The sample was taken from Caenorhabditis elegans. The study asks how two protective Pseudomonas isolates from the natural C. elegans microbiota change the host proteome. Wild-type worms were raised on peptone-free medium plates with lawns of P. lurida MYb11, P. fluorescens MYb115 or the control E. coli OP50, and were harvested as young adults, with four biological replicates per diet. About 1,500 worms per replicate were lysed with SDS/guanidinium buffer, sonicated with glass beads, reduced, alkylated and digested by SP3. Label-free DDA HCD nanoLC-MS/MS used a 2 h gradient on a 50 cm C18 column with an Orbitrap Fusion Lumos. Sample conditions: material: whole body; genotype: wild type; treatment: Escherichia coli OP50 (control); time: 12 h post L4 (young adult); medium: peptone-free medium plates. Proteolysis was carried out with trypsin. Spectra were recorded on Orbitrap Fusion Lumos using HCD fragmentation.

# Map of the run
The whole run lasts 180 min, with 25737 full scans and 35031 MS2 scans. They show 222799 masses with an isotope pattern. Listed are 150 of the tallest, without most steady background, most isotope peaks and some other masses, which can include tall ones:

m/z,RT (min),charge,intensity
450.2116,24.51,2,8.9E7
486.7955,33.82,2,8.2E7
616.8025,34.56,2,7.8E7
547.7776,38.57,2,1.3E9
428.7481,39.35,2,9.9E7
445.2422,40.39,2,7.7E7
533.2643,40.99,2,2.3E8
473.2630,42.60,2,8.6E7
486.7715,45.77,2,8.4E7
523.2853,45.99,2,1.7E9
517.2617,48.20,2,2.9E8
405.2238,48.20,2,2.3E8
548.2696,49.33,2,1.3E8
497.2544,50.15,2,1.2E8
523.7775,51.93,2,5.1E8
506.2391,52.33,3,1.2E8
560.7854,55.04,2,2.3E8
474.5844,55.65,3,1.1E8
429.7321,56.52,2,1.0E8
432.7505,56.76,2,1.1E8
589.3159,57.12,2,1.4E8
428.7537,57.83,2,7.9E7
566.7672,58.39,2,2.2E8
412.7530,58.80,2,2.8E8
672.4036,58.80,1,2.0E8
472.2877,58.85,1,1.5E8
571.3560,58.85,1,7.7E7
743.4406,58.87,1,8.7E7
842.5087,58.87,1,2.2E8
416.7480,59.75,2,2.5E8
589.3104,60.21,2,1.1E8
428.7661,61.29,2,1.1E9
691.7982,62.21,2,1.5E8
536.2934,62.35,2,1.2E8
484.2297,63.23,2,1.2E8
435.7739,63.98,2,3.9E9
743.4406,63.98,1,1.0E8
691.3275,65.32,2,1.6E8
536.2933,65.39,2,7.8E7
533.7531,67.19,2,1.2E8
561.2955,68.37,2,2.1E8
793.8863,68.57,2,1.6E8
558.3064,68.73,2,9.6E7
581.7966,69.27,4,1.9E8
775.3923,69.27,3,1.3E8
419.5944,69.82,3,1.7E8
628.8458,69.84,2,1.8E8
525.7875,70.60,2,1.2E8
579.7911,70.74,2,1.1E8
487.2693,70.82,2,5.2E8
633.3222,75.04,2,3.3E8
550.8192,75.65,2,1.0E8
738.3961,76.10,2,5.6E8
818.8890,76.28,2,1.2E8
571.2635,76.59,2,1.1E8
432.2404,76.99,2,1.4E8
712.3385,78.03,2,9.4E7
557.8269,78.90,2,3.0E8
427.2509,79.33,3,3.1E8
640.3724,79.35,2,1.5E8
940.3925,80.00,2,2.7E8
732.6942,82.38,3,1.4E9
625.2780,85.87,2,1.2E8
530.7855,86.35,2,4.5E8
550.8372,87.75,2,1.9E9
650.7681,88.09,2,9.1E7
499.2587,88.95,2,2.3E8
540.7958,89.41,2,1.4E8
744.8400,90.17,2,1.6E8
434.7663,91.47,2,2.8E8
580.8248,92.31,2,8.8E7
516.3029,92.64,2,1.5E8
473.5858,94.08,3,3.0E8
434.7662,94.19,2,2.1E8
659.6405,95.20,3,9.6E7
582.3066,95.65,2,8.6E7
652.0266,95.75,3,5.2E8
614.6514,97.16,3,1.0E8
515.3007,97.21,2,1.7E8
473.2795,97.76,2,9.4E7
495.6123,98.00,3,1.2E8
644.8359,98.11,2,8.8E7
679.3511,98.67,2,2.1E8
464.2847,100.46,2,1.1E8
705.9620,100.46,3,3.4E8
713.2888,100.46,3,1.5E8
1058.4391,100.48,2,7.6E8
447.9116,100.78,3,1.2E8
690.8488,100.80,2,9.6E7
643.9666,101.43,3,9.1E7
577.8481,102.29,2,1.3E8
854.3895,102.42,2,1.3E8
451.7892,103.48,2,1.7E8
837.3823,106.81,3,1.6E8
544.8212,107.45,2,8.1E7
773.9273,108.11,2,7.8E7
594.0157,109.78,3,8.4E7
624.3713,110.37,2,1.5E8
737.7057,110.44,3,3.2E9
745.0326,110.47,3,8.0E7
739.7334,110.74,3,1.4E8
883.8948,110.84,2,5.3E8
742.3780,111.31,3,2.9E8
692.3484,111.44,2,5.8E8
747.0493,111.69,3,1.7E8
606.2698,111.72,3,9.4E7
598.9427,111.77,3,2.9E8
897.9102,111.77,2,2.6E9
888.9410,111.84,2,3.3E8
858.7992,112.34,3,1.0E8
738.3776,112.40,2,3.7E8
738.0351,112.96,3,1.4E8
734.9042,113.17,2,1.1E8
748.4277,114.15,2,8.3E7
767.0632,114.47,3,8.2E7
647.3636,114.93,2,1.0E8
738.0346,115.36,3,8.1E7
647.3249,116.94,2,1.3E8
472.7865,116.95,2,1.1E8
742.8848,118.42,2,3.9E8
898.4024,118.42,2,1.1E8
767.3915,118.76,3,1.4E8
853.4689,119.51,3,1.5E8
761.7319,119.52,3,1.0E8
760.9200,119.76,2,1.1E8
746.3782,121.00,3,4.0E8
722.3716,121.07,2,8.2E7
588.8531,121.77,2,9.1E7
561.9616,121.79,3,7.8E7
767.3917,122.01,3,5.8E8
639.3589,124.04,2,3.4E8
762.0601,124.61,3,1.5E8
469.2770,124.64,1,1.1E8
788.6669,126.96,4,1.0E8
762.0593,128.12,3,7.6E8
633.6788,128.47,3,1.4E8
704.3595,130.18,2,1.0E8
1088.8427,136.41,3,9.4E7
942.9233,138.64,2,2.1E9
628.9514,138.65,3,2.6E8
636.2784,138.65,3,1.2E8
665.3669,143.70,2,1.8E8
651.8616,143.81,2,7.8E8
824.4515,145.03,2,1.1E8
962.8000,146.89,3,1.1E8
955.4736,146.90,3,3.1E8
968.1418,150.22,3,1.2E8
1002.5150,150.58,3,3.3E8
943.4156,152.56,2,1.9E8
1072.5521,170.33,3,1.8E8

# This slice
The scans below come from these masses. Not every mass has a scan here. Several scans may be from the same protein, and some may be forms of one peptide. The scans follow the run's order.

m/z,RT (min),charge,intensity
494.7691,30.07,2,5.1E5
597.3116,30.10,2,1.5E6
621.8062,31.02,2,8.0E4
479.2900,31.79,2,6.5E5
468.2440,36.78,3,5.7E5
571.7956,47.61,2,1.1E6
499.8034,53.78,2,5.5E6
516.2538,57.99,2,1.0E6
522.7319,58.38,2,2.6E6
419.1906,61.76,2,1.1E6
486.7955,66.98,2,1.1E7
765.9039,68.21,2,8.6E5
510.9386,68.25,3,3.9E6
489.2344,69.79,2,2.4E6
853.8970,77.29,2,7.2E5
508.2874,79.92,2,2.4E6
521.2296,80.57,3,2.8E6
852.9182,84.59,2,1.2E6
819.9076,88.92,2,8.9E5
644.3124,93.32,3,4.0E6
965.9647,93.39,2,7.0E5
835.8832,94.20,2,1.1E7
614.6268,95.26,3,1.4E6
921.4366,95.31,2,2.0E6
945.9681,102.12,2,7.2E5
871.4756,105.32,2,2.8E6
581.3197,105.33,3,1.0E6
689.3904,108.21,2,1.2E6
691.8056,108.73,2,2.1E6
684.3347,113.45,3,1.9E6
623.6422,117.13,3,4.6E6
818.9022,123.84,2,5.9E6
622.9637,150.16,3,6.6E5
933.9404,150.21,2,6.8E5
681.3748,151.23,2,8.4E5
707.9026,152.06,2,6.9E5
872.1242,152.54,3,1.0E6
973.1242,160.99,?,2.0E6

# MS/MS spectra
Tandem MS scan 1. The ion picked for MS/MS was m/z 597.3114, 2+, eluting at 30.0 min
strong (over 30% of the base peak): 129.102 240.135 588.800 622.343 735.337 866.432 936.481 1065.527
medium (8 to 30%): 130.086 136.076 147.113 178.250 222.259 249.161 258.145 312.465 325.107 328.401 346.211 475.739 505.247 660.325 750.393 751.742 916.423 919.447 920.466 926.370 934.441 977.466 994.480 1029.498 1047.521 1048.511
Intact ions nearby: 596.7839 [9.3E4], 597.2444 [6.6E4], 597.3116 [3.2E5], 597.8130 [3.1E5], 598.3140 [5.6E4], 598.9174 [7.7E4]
Identified fragments:
147.113	y(1) +K
622.343	y(6)
750.393	y(7) +Q
936.481	y(8) +W
1065.527	y(9) +E
258.145	b(2) +KE
934.441	b(8)
1047.521	b(9) +L
129.102	y(1)-H2O
130.086	y(1)-NH3
919.447	y(8)-NH3
1048.511	y(9)-NH3
240.135	b(2)-H2O
916.423	b(8)-H2O
1029.498	b(9)-H2O
588.800	p-NH3(2+)
Plausible peptides: {"KEWQSSSTLK": "secure, 99%"}

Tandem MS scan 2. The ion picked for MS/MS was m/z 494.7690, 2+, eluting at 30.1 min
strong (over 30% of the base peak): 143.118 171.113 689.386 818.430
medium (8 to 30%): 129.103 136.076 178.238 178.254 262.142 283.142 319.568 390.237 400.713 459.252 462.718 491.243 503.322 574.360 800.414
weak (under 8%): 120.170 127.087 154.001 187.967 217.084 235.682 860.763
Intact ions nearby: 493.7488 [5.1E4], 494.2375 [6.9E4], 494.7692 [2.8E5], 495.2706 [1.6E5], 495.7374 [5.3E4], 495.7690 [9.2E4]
Identified fragments:
262.142	y(2) +DK
390.237	y(3) +K
503.322	y(4) +I
574.360	y(5) +A
689.386	y(6) +D
818.430	y(7) +E
459.252	y(8)(2+) +V
171.113	b(2) +AV
129.103	y(1)-H2O
800.414	y(7)-H2O
400.713	y(7)-H2O(2+)
143.118	a(2)
Plausible peptides: {"AVEDAIKDK": "secure, 99%"}

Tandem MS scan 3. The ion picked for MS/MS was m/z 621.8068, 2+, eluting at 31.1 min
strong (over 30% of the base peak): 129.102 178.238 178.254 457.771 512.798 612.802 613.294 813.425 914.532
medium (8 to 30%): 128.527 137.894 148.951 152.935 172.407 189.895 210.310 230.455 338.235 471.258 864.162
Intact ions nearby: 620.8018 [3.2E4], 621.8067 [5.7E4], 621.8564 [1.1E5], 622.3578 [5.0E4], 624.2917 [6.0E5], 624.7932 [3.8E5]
Identified fragments: nothing assigned
Plausible peptides: not identified

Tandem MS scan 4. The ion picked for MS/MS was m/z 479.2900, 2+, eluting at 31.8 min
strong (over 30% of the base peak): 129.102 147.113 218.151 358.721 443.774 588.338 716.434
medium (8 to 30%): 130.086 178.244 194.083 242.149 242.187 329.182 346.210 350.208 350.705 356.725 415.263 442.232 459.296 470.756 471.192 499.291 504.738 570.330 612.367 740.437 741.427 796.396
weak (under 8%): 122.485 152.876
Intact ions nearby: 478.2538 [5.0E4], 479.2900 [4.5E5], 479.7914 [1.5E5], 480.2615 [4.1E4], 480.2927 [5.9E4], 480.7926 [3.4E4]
Identified fragments:
147.113	y(1) +K
218.151	y(2) +A
346.210	y(3) +Q
459.296	y(4) +L
588.338	y(5) +E
716.434	y(6) +K
358.721	y(6)(2+)
415.263	y(7)(2+) +L
443.774	y(8)(2+) +G
242.149	b(3) +AGL
499.291	b(5) +KE
612.367	b(6) +L
740.437	b(7) +Q
129.102	y(1)-H2O
130.086	y(1)-NH3
329.182	y(3)-NH3
570.330	y(5)-H2O
350.208	y(6)-NH3(2+)
242.187	internal LK
442.232	internal ELQA
Plausible peptides: {"AGLKELQAK": "secure, 99%"}

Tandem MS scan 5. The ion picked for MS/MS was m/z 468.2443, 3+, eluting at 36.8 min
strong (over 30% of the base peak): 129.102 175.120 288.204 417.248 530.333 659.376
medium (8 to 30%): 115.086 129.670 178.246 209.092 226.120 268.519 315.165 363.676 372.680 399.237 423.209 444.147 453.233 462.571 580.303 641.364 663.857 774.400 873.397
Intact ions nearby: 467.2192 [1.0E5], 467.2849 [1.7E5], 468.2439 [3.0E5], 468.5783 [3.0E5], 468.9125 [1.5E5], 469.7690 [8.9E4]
Identified fragments:
175.120	y(1) +R
288.204	y(2) +I
417.248	y(3) +E
530.333	y(4) +L
659.376	y(5) +E
774.400	y(6) +D
580.303	y(9)(2+) +KQE
315.165	b(5)(2+)
372.680	b(6)(2+) +D
873.397	b(7) +E
399.237	y(3)-H2O
641.364	y(5)-H2O
226.120	b(2)-H2O
363.676	b(6)-H2O(2+)
462.571	p-NH3(3+)
Plausible peptides: {"DKKQEDELEIR": "secure, 99%"}

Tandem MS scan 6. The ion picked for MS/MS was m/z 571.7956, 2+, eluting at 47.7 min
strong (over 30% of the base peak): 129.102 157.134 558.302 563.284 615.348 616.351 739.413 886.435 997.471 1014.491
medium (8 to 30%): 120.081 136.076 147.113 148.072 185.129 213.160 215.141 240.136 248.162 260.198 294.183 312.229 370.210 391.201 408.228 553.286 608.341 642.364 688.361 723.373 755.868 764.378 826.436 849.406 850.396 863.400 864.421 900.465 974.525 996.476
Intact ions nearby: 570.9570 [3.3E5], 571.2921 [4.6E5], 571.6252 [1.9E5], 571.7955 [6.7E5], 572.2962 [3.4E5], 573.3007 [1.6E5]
Identified fragments:
147.113	y(1) +K
294.183	y(2) +F
408.228	y(3) +N
608.341	y(5) +SI
723.373	y(6) +D
886.435	y(7) +Y
1014.491	y(8) +Q
849.406	b(7)
996.476	b(8) +F
129.102	y(1)-H2O
391.201	y(3)-NH3
997.471	y(8)-NH3
240.136	b(2)-NH3
563.284	p-NH3(2+)
120.081	imm F
136.076	imm Y
Plausible peptides: {"KQYDSINFK": "secure, 99%"}

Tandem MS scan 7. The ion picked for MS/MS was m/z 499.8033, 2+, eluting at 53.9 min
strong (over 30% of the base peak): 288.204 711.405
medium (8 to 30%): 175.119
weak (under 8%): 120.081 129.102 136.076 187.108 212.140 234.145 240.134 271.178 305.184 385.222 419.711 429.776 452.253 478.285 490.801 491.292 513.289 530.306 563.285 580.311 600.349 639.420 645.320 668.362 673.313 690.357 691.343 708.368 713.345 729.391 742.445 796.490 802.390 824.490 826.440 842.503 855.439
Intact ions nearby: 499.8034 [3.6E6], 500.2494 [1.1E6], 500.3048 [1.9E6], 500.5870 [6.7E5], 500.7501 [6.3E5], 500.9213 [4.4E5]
Identified fragments: nothing assigned
Plausible peptides: unidentified

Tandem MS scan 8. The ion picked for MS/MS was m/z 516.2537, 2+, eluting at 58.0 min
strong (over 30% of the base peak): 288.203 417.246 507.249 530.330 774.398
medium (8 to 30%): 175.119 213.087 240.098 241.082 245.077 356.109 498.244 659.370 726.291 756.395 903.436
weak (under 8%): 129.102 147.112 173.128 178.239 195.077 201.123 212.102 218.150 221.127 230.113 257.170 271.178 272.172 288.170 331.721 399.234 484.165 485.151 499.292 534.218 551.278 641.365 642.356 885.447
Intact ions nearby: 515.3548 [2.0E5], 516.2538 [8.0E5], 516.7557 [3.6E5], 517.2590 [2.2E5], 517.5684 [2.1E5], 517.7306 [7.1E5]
Against scan 5, this peptide measures about 371.22 Da lighter. Shared peaks include that scan's y(1), y(2), y(3), y(4), y(5) and y(6).
Identified fragments:
175.119	y(1) +R
288.203	y(2) +I
417.246	y(3) +E
530.330	y(4) +L
659.370	y(5) +E
774.398	y(6) +D
903.436	y(7) +E
271.178	y(2)-NH3
399.234	y(3)-H2O
641.365	y(5)-H2O
240.098	b(2)-H2O
241.082	b(2)-NH3
356.109	b(3)-NH3
484.165	b(4)-H2O
485.151	b(4)-NH3
726.291	b(6)-H2O
230.113	a(2)
507.249	p-H2O(2+)
245.077	internal ED
Plausible peptides: {"QEDELEIR": "secure, 99%"}

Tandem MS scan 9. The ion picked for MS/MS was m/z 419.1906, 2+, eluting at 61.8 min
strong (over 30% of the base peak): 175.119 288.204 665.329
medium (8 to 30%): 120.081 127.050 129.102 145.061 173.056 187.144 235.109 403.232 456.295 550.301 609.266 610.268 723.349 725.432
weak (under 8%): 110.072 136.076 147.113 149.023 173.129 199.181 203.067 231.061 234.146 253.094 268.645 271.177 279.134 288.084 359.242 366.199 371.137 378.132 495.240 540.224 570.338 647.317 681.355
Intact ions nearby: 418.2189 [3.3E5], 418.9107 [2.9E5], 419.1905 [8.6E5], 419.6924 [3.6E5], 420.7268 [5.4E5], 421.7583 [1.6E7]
Identified fragments:
175.119	y(1) +R
288.204	y(2) +I
403.232	y(3) +D
550.301	y(4) +F
665.329	y(5) +D
173.056	b(2) +GD
288.084	b(3) +D
271.177	y(2)-NH3
647.317	y(5)-H2O
145.061	a(2)
203.067	internal DD-CO
231.061	internal DD
378.132	internal DDF
120.081	imm F
Plausible peptides: {"GDDFDIR": "secure, 99%"}

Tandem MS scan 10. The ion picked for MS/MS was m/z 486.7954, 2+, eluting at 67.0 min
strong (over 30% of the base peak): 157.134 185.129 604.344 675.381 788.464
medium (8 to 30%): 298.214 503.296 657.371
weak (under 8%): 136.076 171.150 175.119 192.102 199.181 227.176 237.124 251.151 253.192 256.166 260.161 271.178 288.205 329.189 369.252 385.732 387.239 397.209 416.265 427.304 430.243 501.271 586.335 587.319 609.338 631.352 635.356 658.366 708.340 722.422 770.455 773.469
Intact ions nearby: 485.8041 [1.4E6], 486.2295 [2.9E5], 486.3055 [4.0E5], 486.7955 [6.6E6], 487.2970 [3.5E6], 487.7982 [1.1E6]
Identified fragments:
175.119	y(1) +R
288.205	y(2) +L
416.265	y(3) +Q
503.296	y(4) +S
604.344	y(5) +T
675.381	y(6) +A
788.464	y(7) +I
185.129	b(2) +AL
298.214	b(3) +I
369.252	b(4) +A
271.178	y(2)-NH3
586.335	y(5)-H2O
587.319	y(5)-NH3
657.371	y(6)-H2O
329.189	y(6)-H2O(2+)
770.455	y(7)-H2O
385.732	y(7)-H2O(2+)
157.134	a(2)
199.181	internal LI-CO
227.176	internal LI
Plausible peptides: {"ALIATSQLR": "secure, 99%"}

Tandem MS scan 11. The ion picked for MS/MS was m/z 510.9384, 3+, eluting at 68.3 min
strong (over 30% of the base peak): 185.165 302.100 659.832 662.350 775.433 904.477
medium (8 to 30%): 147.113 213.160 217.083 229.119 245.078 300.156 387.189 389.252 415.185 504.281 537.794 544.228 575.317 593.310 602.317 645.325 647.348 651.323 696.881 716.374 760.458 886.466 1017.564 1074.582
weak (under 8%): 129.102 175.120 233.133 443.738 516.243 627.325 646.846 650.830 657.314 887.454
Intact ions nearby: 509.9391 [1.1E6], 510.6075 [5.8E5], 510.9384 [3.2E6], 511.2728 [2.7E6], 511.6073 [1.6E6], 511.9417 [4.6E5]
Identified fragments:
147.113	y(1) +K
389.252	y(3) +NK
504.281	y(4) +D
575.317	y(5) +A
662.350	y(6) +S
775.433	y(7) +I
904.477	y(8) +E
1017.564	y(9) +L
1074.582	y(10) +G
537.794	y(10)(2+)
602.317	y(11)(2+) +E
659.832	y(12)(2+) +D
716.374	y(13)(2+) +L
213.160	b(2) +VL
129.102	y(1)-H2O
645.325	y(6)-NH3
886.466	y(8)-H2O
887.454	y(8)-NH3
443.738	y(8)-H2O(2+)
593.310	y(11)-H2O(2+)
650.830	y(12)-H2O(2+)
651.323	y(12)-NH3(2+)
185.165	a(2)
217.083	internal DE-CO
229.119	internal LD
245.078	internal DE
300.156	internal EGL
302.100	internal DEG
387.189	internal ISAD
415.185	internal LDEG
Plausible peptides: {"VLDEGLEISADNKK": "secure, 99%"}

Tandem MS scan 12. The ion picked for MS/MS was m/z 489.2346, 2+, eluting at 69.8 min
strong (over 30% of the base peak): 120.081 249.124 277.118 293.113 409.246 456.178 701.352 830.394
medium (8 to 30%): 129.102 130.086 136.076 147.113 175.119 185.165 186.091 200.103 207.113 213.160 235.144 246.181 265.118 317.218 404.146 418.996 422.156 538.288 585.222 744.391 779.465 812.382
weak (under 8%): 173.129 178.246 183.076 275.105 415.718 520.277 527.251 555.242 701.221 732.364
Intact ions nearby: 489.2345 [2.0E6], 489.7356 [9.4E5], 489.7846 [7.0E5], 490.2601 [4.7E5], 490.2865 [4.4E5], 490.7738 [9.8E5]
Identified fragments:
147.113	y(1) +K
246.181	y(2) +V
409.246	y(3) +Y
538.288	y(4) +E
701.352	y(5) +Y
830.394	y(6) +E
277.118	b(2) +FE
129.102	y(1)-H2O
130.086	y(1)-NH3
520.277	y(4)-H2O
812.382	y(6)-H2O
249.124	a(2)
265.118	internal EY-CO
275.105	internal EY-H2O
293.113	internal EY
404.146	internal EYE-H2O
422.156	internal EYE
456.178	internal YEY
555.242	internal YEYV
585.222	internal EYEY
120.081	imm F
136.076	imm Y
Plausible peptides: {"FEYEYVK": "secure, 99%"}

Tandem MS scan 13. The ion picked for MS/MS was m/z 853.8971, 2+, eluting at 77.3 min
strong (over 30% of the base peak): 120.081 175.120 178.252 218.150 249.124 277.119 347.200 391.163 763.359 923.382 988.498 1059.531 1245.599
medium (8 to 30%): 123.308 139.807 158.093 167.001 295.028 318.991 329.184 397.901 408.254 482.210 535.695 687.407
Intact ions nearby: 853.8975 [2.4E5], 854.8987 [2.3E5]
Identified fragments:
218.150	y(2) +AK
687.407	y(7)
988.498	y(10) +DAD
1059.531	y(11) +A
1245.599	y(13) +GE
277.119	b(2) +FE
391.163	b(3) +N
329.184	y(3)-H2O
249.124	a(2)
120.081	imm F
Plausible peptides: {"FENAGEADADAAVVEAK": "probable, 90%"}

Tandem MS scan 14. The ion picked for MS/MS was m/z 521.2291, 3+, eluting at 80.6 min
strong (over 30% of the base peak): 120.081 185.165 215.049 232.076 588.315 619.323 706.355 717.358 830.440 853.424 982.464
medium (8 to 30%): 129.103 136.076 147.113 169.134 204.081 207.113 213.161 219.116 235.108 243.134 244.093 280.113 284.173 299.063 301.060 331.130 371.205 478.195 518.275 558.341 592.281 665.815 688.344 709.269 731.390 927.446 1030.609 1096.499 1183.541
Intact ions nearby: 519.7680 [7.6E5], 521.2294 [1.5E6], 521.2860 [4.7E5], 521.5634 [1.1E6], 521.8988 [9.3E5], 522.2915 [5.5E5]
Identified fragments:
147.113	y(1) +K
284.173	y(2) +H
371.205	y(3) +S
518.275	y(4) +F
619.323	y(5) +T
706.355	y(6) +S
853.424	y(7) +F
982.464	y(8) +E
1096.499	y(9) +N
1183.541	y(10) +S
592.281	y(10)(2+)
665.815	y(11)(2+) +F
232.076	b(2) +AC(+57.02)
709.269	b(6)
129.103	y(1)-H2O
688.344	y(6)-H2O
204.081	a(2)
207.113	internal FS-CO
235.108	internal FS
244.093	internal NE
478.195	internal FSNE
120.081	imm F
Plausible peptides: {"AC(+57.02)FSNEFSTFSHK": "secure, 99%"}

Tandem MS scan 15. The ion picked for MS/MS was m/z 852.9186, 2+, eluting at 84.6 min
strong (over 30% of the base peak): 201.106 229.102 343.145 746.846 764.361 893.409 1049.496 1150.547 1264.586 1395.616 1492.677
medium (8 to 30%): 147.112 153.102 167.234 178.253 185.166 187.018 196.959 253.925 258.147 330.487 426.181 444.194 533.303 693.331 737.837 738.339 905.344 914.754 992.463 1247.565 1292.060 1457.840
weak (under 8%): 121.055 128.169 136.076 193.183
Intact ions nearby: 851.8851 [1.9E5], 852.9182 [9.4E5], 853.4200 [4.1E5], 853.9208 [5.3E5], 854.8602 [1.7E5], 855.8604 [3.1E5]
Identified fragments:
147.112	y(1) +K
533.303	y(5)
693.331	y(6) +C(+57.02)
764.361	y(7) +A
893.409	y(8) +E
992.463	y(9) +V
1049.496	y(10) +G
1150.547	y(11) +T
1264.586	y(12) +N
1395.616	y(13) +M
1492.677	y(14) +P
746.846	y(14)(2+)
1247.565	y(12)-NH3
737.837	y(14)-H2O(2+)
738.339	y(14)-NH3(2+)
185.166	a(2)
201.106	internal PM-CO
229.102	internal PM
258.147	internal TGV
343.145	internal PMN
444.194	internal PMNT
Plausible peptides: {"VLPMNTGVEAC(+57.02)ESAVK": "secure, 99%"}

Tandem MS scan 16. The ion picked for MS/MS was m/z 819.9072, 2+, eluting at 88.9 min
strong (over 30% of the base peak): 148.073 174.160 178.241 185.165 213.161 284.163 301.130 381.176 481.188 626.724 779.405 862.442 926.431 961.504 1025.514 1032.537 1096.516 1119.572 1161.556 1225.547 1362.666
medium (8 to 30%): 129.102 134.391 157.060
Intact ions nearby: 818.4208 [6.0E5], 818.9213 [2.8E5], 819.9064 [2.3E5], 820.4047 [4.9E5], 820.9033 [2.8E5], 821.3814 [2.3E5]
Identified fragments:
381.176	y(3) +M(+15.99)SK
779.405	y(7)
926.431	y(8) +M(+15.99)
1025.514	y(9) +V
1096.516	y(10) +A
213.161	b(2) +LV
129.102	y(1)-H2O
862.442	y(8)-CH4SO
961.504	y(9)-CH4SO
1032.537	y(10)-CH4SO
1119.572	y(11)-CH4SO
1362.666	y(13)-CH4SO
185.165	a(2)
Plausible peptides: {"LVENSAVM(+15.99)GDLLM(+15.99)SK": "probable, 90%"}

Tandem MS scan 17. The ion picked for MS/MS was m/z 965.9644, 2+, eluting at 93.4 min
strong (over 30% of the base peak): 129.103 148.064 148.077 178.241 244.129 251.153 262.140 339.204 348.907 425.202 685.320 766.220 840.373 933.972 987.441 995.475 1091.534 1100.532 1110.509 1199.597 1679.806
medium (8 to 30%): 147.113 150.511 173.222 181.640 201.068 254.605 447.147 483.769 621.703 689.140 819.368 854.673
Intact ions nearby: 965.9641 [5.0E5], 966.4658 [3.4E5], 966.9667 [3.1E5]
Identified fragments:
147.113	y(1) +K
262.140	y(2) +D
425.202	y(3) +Y
840.373	y(7)
987.441	y(8) +F
1100.532	y(9) +L
1199.597	y(10) +V
244.129	b(2) +DK
129.103	y(1)-H2O
339.204	b(3)-H2O
Plausible peptides: {"DKLNNM(+15.99)VLFDQATYDK": "secure, 99%"}

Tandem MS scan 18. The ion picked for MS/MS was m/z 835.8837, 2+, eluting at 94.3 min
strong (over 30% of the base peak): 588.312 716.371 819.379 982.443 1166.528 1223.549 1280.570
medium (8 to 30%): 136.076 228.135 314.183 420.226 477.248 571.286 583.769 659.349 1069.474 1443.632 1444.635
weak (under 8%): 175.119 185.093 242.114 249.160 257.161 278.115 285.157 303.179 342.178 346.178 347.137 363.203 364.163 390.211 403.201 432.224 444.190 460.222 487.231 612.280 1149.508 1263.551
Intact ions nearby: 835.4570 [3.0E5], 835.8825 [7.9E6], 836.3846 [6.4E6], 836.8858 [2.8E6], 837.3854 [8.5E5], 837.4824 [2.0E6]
Identified fragments: nothing assigned
Plausible peptides: no confident match

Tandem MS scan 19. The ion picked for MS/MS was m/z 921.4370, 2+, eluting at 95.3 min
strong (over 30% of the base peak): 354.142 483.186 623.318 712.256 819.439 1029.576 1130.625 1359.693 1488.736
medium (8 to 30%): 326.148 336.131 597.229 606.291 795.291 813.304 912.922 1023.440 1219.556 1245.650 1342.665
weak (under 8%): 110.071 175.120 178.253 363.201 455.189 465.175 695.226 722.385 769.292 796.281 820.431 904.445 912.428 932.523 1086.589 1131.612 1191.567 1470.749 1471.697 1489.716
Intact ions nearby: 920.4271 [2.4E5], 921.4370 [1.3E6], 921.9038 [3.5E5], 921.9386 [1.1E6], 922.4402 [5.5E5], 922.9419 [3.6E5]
Identified fragments:
175.120	y(1) +R
363.201	y(3) +TS
623.318	y(5) +PY
722.385	y(6) +V
819.439	y(7) +P
932.523	y(8) +L
1029.576	y(9) +P
1130.625	y(10) +T
1245.650	y(11) +D
1359.693	y(12) +N
1488.736	y(13) +E
354.142	b(3) +(+42.01)-SSH
483.186	b(4) +E
597.229	b(5) +N
712.256	b(6) +D
813.304	b(7) +T
1023.440	b(9) +PL
1219.556	b(11) +PV
606.291	y(5)-NH3
1342.665	y(12)-NH3
336.131	b(3)-H2O
465.175	b(4)-H2O
695.226	b(6)-NH3
795.291	b(7)-H2O
796.281	b(7)-NH3
326.148	a(3)
455.189	a(4)
1191.567	a(11)
912.428	p-H2O(2+)
912.922	p-NH3(2+)
110.071	imm H
Plausible peptides: {"(+42.01)-SSHENDTPLPVPYTSR": "secure, 99%"}

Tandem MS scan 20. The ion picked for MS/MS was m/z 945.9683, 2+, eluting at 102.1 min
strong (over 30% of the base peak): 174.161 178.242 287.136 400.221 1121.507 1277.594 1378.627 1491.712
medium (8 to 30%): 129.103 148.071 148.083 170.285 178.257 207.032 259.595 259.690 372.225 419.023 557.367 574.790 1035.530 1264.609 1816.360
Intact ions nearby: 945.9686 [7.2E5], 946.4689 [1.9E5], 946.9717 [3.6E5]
Identified fragments:
1121.507	y(10)
1277.594	y(12) +GV
1378.627	y(13) +T
1491.712	y(14) +L
287.136	b(3) +TAN
400.221	b(4) +L
129.103	y(1)-H2O
372.225	a(4)
Plausible peptides: {"TANLLTGVSEQSDEDLAK": "probable, 90%"}

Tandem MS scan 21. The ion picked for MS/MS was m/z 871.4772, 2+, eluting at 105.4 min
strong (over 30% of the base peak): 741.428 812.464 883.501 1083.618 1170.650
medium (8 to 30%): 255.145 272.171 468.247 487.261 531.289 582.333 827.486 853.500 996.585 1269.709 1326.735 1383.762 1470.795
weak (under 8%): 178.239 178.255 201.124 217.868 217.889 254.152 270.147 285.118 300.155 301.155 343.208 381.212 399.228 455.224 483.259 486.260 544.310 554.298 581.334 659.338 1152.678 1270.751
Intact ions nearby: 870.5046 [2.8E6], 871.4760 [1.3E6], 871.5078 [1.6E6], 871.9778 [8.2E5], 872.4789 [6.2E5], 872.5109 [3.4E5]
Identified fragments:
272.171	y(2) +PR
343.208	y(3) +A
531.289	y(5) +ST
741.428	y(7) +PI
812.464	y(8) +A
883.501	y(9) +A
996.585	y(10) +L
1083.618	y(11) +S
1170.650	y(12) +S
1269.709	y(13) +V
1326.735	y(14) +G
1383.762	y(15) +G
659.338	b(8)
1470.795	b(17)
255.145	y(2)-NH3
254.152	b(3)-H2O
455.224	b(6)-H2O
554.298	b(7)-H2O
201.124	internal SL
270.147	internal TAP
Plausible peptides: {"ASLSGGVSSLAAPISTAPR": "secure, 99%"}

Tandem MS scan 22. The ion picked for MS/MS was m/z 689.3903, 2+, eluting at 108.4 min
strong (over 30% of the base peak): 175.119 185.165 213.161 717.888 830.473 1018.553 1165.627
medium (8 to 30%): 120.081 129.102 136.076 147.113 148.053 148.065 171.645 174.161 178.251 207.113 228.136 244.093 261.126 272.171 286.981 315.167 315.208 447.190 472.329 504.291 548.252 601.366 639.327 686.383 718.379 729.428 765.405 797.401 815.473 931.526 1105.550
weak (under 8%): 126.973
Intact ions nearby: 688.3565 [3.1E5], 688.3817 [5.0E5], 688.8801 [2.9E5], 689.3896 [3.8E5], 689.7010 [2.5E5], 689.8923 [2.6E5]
Identified fragments:
175.119	y(1) +R
472.329	y(4) +ALI
601.366	y(5) +E
729.428	y(6) +Q
830.473	y(7) +T
931.526	y(8) +T
1018.553	y(9) +S
1165.627	y(10) +F
213.161	b(2) +LV
185.165	a(2)
120.081	imm F
Plausible peptides: {"LVFSTTQEALIR": "secure, 99%"}

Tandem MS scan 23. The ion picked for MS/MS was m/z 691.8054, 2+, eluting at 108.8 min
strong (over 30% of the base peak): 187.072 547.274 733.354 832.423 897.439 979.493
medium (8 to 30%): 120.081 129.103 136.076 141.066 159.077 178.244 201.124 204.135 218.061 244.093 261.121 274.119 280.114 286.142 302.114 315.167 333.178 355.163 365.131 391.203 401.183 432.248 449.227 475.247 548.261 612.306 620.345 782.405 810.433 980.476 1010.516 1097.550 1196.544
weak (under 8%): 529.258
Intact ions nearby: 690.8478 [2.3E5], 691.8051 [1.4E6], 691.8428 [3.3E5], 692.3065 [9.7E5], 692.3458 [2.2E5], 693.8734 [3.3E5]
Identified fragments:
204.135	y(2) +GK
333.178	y(3) +E
432.248	y(4) +V
547.274	y(5) +D
733.354	y(6) +W
832.423	y(7) +V
979.493	y(8) +F
1196.544	y(10) +GC(+57.02)
187.072	b(2) +GE
244.093	b(3) +G
129.103	y(1)-H2O
315.167	y(3)-H2O
529.258	y(5)-H2O
159.077	a(2)
218.061	internal GC(+57.02)
274.119	internal WD-CO
286.142	internal VEG
302.114	internal WD
365.131	internal GC(+57.02)F
401.183	internal VWD
120.081	imm F
Plausible peptides: {"GEGC(+57.02)FVWDVEGK": "secure, 99%"}

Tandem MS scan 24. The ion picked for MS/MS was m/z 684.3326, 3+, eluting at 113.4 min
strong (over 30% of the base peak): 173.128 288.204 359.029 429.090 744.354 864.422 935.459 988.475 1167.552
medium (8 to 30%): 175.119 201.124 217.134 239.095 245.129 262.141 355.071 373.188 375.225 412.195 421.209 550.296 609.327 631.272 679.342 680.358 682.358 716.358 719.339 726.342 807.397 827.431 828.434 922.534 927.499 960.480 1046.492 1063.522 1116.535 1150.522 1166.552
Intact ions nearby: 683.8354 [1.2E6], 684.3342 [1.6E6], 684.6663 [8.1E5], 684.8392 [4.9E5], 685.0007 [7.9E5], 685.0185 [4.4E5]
Identified fragments:
175.119	y(1) +R
288.204	y(2) +L
550.296	y(4) +FD
679.342	y(5) +E
807.397	y(6) +Q
864.422	y(7) +G
935.459	y(8) +A
1063.522	y(9) +Q
631.272	b(5)
744.354	b(6) +L
421.209	b(7)(2+) +P
988.475	b(8) +F
1116.535	b(9) +Q
1046.492	y(9)-NH3
726.342	b(6)-H2O
716.358	a(6)
960.480	a(8)
173.128	internal SL-CO
201.124	internal SL
217.134	internal PF-CO
245.129	internal PF
373.188	internal PFQ
Plausible peptides: {"EERESLPFQAGQEFDLR": "secure, 99%"}

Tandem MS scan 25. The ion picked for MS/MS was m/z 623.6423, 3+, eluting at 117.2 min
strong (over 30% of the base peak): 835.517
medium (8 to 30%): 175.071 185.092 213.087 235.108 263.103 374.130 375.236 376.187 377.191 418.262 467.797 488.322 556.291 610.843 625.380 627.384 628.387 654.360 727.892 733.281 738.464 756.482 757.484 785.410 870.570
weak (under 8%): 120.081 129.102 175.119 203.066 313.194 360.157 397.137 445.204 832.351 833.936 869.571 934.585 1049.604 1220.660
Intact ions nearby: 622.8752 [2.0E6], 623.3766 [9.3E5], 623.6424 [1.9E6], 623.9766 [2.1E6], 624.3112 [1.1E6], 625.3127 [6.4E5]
Identified fragments:
175.119	y(1) +R
375.236	y(3) +SI
488.322	y(4) +L
625.380	y(5) +H
313.194	y(5)(2+)
738.464	y(6) +L
835.517	y(7) +P
418.262	y(7)(2+)
934.585	y(8) +V
467.797	y(8)(2+)
1049.604	y(9) +D
610.843	y(11)(2+) +GN
654.360	y(12)(2+) +S
727.892	y(13)(2+) +F
785.410	y(14)(2+) +D
833.936	y(15)(2+) +P
556.291	y(15)(3+)
203.066	b(2) +DS
397.137	b(4)-H2O
175.071	a(2)
185.092	internal SP
213.087	internal PD
235.108	internal FS
263.103	internal DF
360.157	internal PDF
374.130	internal SGND
120.081	imm F
Plausible peptides: {"DSPDFSGNDVPLHLSIR": "secure, 99%"}

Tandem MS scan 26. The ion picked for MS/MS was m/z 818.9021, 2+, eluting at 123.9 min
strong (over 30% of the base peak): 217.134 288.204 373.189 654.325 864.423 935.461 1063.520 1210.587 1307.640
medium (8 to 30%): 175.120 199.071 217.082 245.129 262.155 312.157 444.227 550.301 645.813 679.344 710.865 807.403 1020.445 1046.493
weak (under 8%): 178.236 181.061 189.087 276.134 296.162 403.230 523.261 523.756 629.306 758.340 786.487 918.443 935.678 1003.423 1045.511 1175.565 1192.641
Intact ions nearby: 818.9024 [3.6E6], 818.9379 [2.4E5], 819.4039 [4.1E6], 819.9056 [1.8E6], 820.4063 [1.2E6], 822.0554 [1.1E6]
Compared with scan 24, the neutral mass is about 414.19 Da lighter. The peaks in common include scan 24's y(1), y(2), y(4), y(5), y(6), y(7), y(8) and y(9). Moved by the same mass: that scan's b(5) to 217.082 (b(2) here).
Identified fragments:
175.120	y(1) +R
288.204	y(2) +L
403.230	y(3) +D
550.301	y(4) +F
679.344	y(5) +E
807.403	y(6) +Q
864.423	y(7) +G
935.461	y(8) +A
1063.520	y(9) +Q
1210.587	y(10) +F
1307.640	y(11) +P
654.325	y(11)(2+)
710.865	y(12)(2+) +L
217.082	b(2) +ES
1045.511	y(9)-H2O
1046.493	y(9)-NH3
523.261	y(9)-H2O(2+)
645.813	y(11)-NH3(2+)
199.071	b(2)-H2O
312.157	b(3)-H2O
189.087	a(2)
217.134	internal PF-CO
245.129	internal PF
276.134	internal FQ
373.189	internal PFQ
444.227	internal PFQA
629.306	internal PFQAGQ
Plausible peptides: {"ESLPFQAGQEFDLR": "secure, 99%"}

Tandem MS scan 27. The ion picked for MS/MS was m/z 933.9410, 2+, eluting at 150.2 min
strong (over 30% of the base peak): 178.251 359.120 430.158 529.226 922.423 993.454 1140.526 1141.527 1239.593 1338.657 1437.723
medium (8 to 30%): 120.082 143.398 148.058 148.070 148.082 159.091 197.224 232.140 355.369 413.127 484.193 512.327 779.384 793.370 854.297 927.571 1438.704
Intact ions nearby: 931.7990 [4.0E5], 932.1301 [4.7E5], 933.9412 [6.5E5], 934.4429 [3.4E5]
Identified fragments:
232.140	y(2) +GR
793.370	y(6)
922.423	y(7) +E
993.454	y(8) +A
1140.526	y(9) +F
1239.593	y(10) +V
1338.657	y(11) +V
1437.723	y(12) +V
359.120	b(3) +DNE
430.158	b(4) +A
529.226	b(5) +V
413.127	b(4)-NH3
120.082	imm F
159.091	imm W
1141.527	y(9)+i
Plausible peptides: {"DNEAVVVFAENNFWGR": "secure, 99%"}

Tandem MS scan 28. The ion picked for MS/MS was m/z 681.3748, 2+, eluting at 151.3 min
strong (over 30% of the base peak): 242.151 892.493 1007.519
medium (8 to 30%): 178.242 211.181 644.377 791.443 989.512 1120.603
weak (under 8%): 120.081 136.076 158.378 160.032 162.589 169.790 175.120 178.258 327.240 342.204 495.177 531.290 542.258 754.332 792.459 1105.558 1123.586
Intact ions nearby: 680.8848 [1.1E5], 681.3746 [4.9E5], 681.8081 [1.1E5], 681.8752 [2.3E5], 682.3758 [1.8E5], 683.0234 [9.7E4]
Identified fragments:
175.120	y(1) +R
531.290	y(4) +NLE
644.377	y(5) +L
791.443	y(6) +F
892.493	y(7) +T
1007.519	y(8) +D
1120.603	y(9) +I
242.151	b(3) +AGL
989.512	y(8)-H2O
342.204	internal LID
120.081	imm F
Plausible peptides: {"AGLIDTFLNLER": "secure, 99%"}

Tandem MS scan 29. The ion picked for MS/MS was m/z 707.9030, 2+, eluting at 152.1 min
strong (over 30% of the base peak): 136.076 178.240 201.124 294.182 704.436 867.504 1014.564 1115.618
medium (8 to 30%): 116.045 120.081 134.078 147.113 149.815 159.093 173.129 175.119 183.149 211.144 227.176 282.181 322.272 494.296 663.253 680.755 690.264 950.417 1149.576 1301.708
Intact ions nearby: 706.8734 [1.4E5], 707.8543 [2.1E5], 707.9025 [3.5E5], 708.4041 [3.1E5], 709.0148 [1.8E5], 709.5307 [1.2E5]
Identified fragments:
147.113	y(1) +K
294.182	y(2) +F
494.296	y(4) +SI
704.436	y(6) +PL
867.504	y(7) +Y
1014.564	y(8) +F
1115.618	y(9) +T
1301.708	y(11) +SV
201.124	b(2) +LS
282.181	b(3)-H2O
173.129	a(2)
183.149	internal PL-CO
211.144	internal PL
120.081	imm F
136.076	imm Y
Plausible peptides: {"LSVTFYPLSIFK": "secure, 99%"}

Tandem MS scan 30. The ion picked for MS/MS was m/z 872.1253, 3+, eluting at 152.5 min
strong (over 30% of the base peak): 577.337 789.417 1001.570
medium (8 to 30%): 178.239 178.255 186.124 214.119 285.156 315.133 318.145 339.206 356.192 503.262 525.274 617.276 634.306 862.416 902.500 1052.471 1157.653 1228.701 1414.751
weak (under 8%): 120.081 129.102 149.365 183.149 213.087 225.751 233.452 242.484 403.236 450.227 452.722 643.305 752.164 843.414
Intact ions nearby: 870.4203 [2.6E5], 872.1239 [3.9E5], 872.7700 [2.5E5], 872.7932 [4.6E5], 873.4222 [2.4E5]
Identified fragments:
577.337	y(5)
789.417	y(7) +PD
902.500	y(8) +L
1001.570	y(9) +V
1157.653	y(11) +GV
1228.701	y(12) +A
1414.751	y(14) +GE
214.119	b(2) +NV
285.156	b(3) +A
356.192	b(4) +A
503.262	b(5) +F
634.306	b(6) +M
862.416	b(8) +VE
129.102	y(1)-H2O
617.276	b(6)-NH3
186.124	a(2)
213.087	internal PD
315.133	internal QGE
318.145	internal PGY
339.206	internal PIQ
120.081	imm F
Plausible peptides: {"NVAAFMVEPIQGEAGVVLPDPGYLK": "secure, 99%"}

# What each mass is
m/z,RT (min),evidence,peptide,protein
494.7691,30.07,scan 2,AVEDAIKDK,oatr-1
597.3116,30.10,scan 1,KEWQSSSTLK,copd-1
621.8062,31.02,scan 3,no label,-
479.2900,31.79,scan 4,AGLKELQAK,rps-25
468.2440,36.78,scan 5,DKKQEDELEIR,suca-1
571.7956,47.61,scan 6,KQYDSINFK,tmed-3
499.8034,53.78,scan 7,no label,-
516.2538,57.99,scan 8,QEDELEIR,suca-1
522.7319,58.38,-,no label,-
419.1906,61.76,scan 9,GDDFDIR,lec-3
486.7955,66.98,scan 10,ALIATSQLR,suca-1
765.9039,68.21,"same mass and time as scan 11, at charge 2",VLDEGLEISADNKK,lec-4
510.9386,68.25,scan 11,VLDEGLEISADNKK,lec-4
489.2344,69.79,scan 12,FEYEYVK,cpz-2
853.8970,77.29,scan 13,FENAGEADADAAVVEAK,tag-273
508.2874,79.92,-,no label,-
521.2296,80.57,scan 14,AC(+57.02)FSNEFSTFSHK,tmed-3
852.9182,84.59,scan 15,VLPMNTGVEAC(+57.02)ESAVK,oatr-1
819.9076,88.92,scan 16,LVENSAVM(+15.99)GDLLM(+15.99)SK,oatr-1
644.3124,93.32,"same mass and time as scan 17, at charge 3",DKLNNM(+15.99)VLFDQATYDK,rps-25
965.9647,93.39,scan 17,DKLNNM(+15.99)VLFDQATYDK,rps-25
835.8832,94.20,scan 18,no label,-
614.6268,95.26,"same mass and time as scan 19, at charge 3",(+42.01)-SSHENDTPLPVPYTSR,lec-4
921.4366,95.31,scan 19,(+42.01)-SSHENDTPLPVPYTSR,lec-4
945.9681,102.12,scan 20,TANLLTGVSEQSDEDLAK,C36B7.6
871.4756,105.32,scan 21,ASLSGGVSSLAAPISTAPR,copd-1
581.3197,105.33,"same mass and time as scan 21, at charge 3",ASLSGGVSSLAAPISTAPR,copd-1
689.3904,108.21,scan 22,LVFSTTQEALIR,C37H5.13
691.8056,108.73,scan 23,GEGC(+57.02)FVWDVEGK,oatr-1
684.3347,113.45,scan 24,EERESLPFQAGQEFDLR,lec-4
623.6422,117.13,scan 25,DSPDFSGNDVPLHLSIR,lec-3
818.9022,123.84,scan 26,ESLPFQAGQEFDLR,lec-4
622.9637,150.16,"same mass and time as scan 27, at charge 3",DNEAVVVFAENNFWGR,oatr-1
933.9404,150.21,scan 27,DNEAVVVFAENNFWGR,oatr-1
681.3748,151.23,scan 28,AGLIDTFLNLER,C37H5.13
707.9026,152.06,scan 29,LSVTFYPLSIFK,C36B7.6
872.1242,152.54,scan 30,NVAAFMVEPIQGEAGVVLPDPGYLK,oatr-1
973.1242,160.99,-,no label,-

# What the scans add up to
- Scans 1 and 21: 2 peptides of Probable coatomer subunit delta (copd-1, Q09236). These scans cover residues 255-273 and 341-350 of its 515 residues.
- Scans 2, 15, 16, 23, 27 and 30: 6 peptides of Probable ornithine aminotransferase, mitochondrial (oatr-1, Q18040). These scans cover residues 46-57, 117-132, 146-161, 195-228 and 326-340 of its 422 residues.
- Scans 4 and 17: 2 peptides of Small ribosomal subunit protein eS25 (rps-25, P52821). These scans cover residues 38-53 and 82-90 of its 117 residues.
- Scans 5, 8 and 10: 3 peptides of Succinate--CoA ligase [ADP-forming] subunit beta, mitochondrial (suca-1, P53588). These scans cover residues 264-274 and 390-398 of its 435 residues.
- Scans 6 and 14: 2 peptides of GOLD domain-containing protein (tmed-3, O44738). These scans cover residues 74-82 and 91-103 of its 203 residues.
- Scans 9 and 25: 2 peptides of 32 kDa beta-galactoside-binding lectin lec-3 (lec-3, Q09581). These scans cover residues 45-61 and 90-96 of its 297 residues.
- Scans 11, 19, 24 and 26: 4 peptides of Galectin (lec-4, Q18625). These scans cover residues 2-17, 84-100 and 103-116 of its 283 residues.
- Scans 20 and 29: 2 peptides of Cleft lip and palate transmembrane protein 1 homolog (C36B7.6, Q966P8). These scans cover residues 183-200 and 277-288 of its 602 residues.
- Scans 22 and 28: 2 peptides of Acyl-coenzyme A thioesterase 8 (C37H5.13, Q95Q68). These scans cover residues 98-109 and 391-402 of its 414 residues.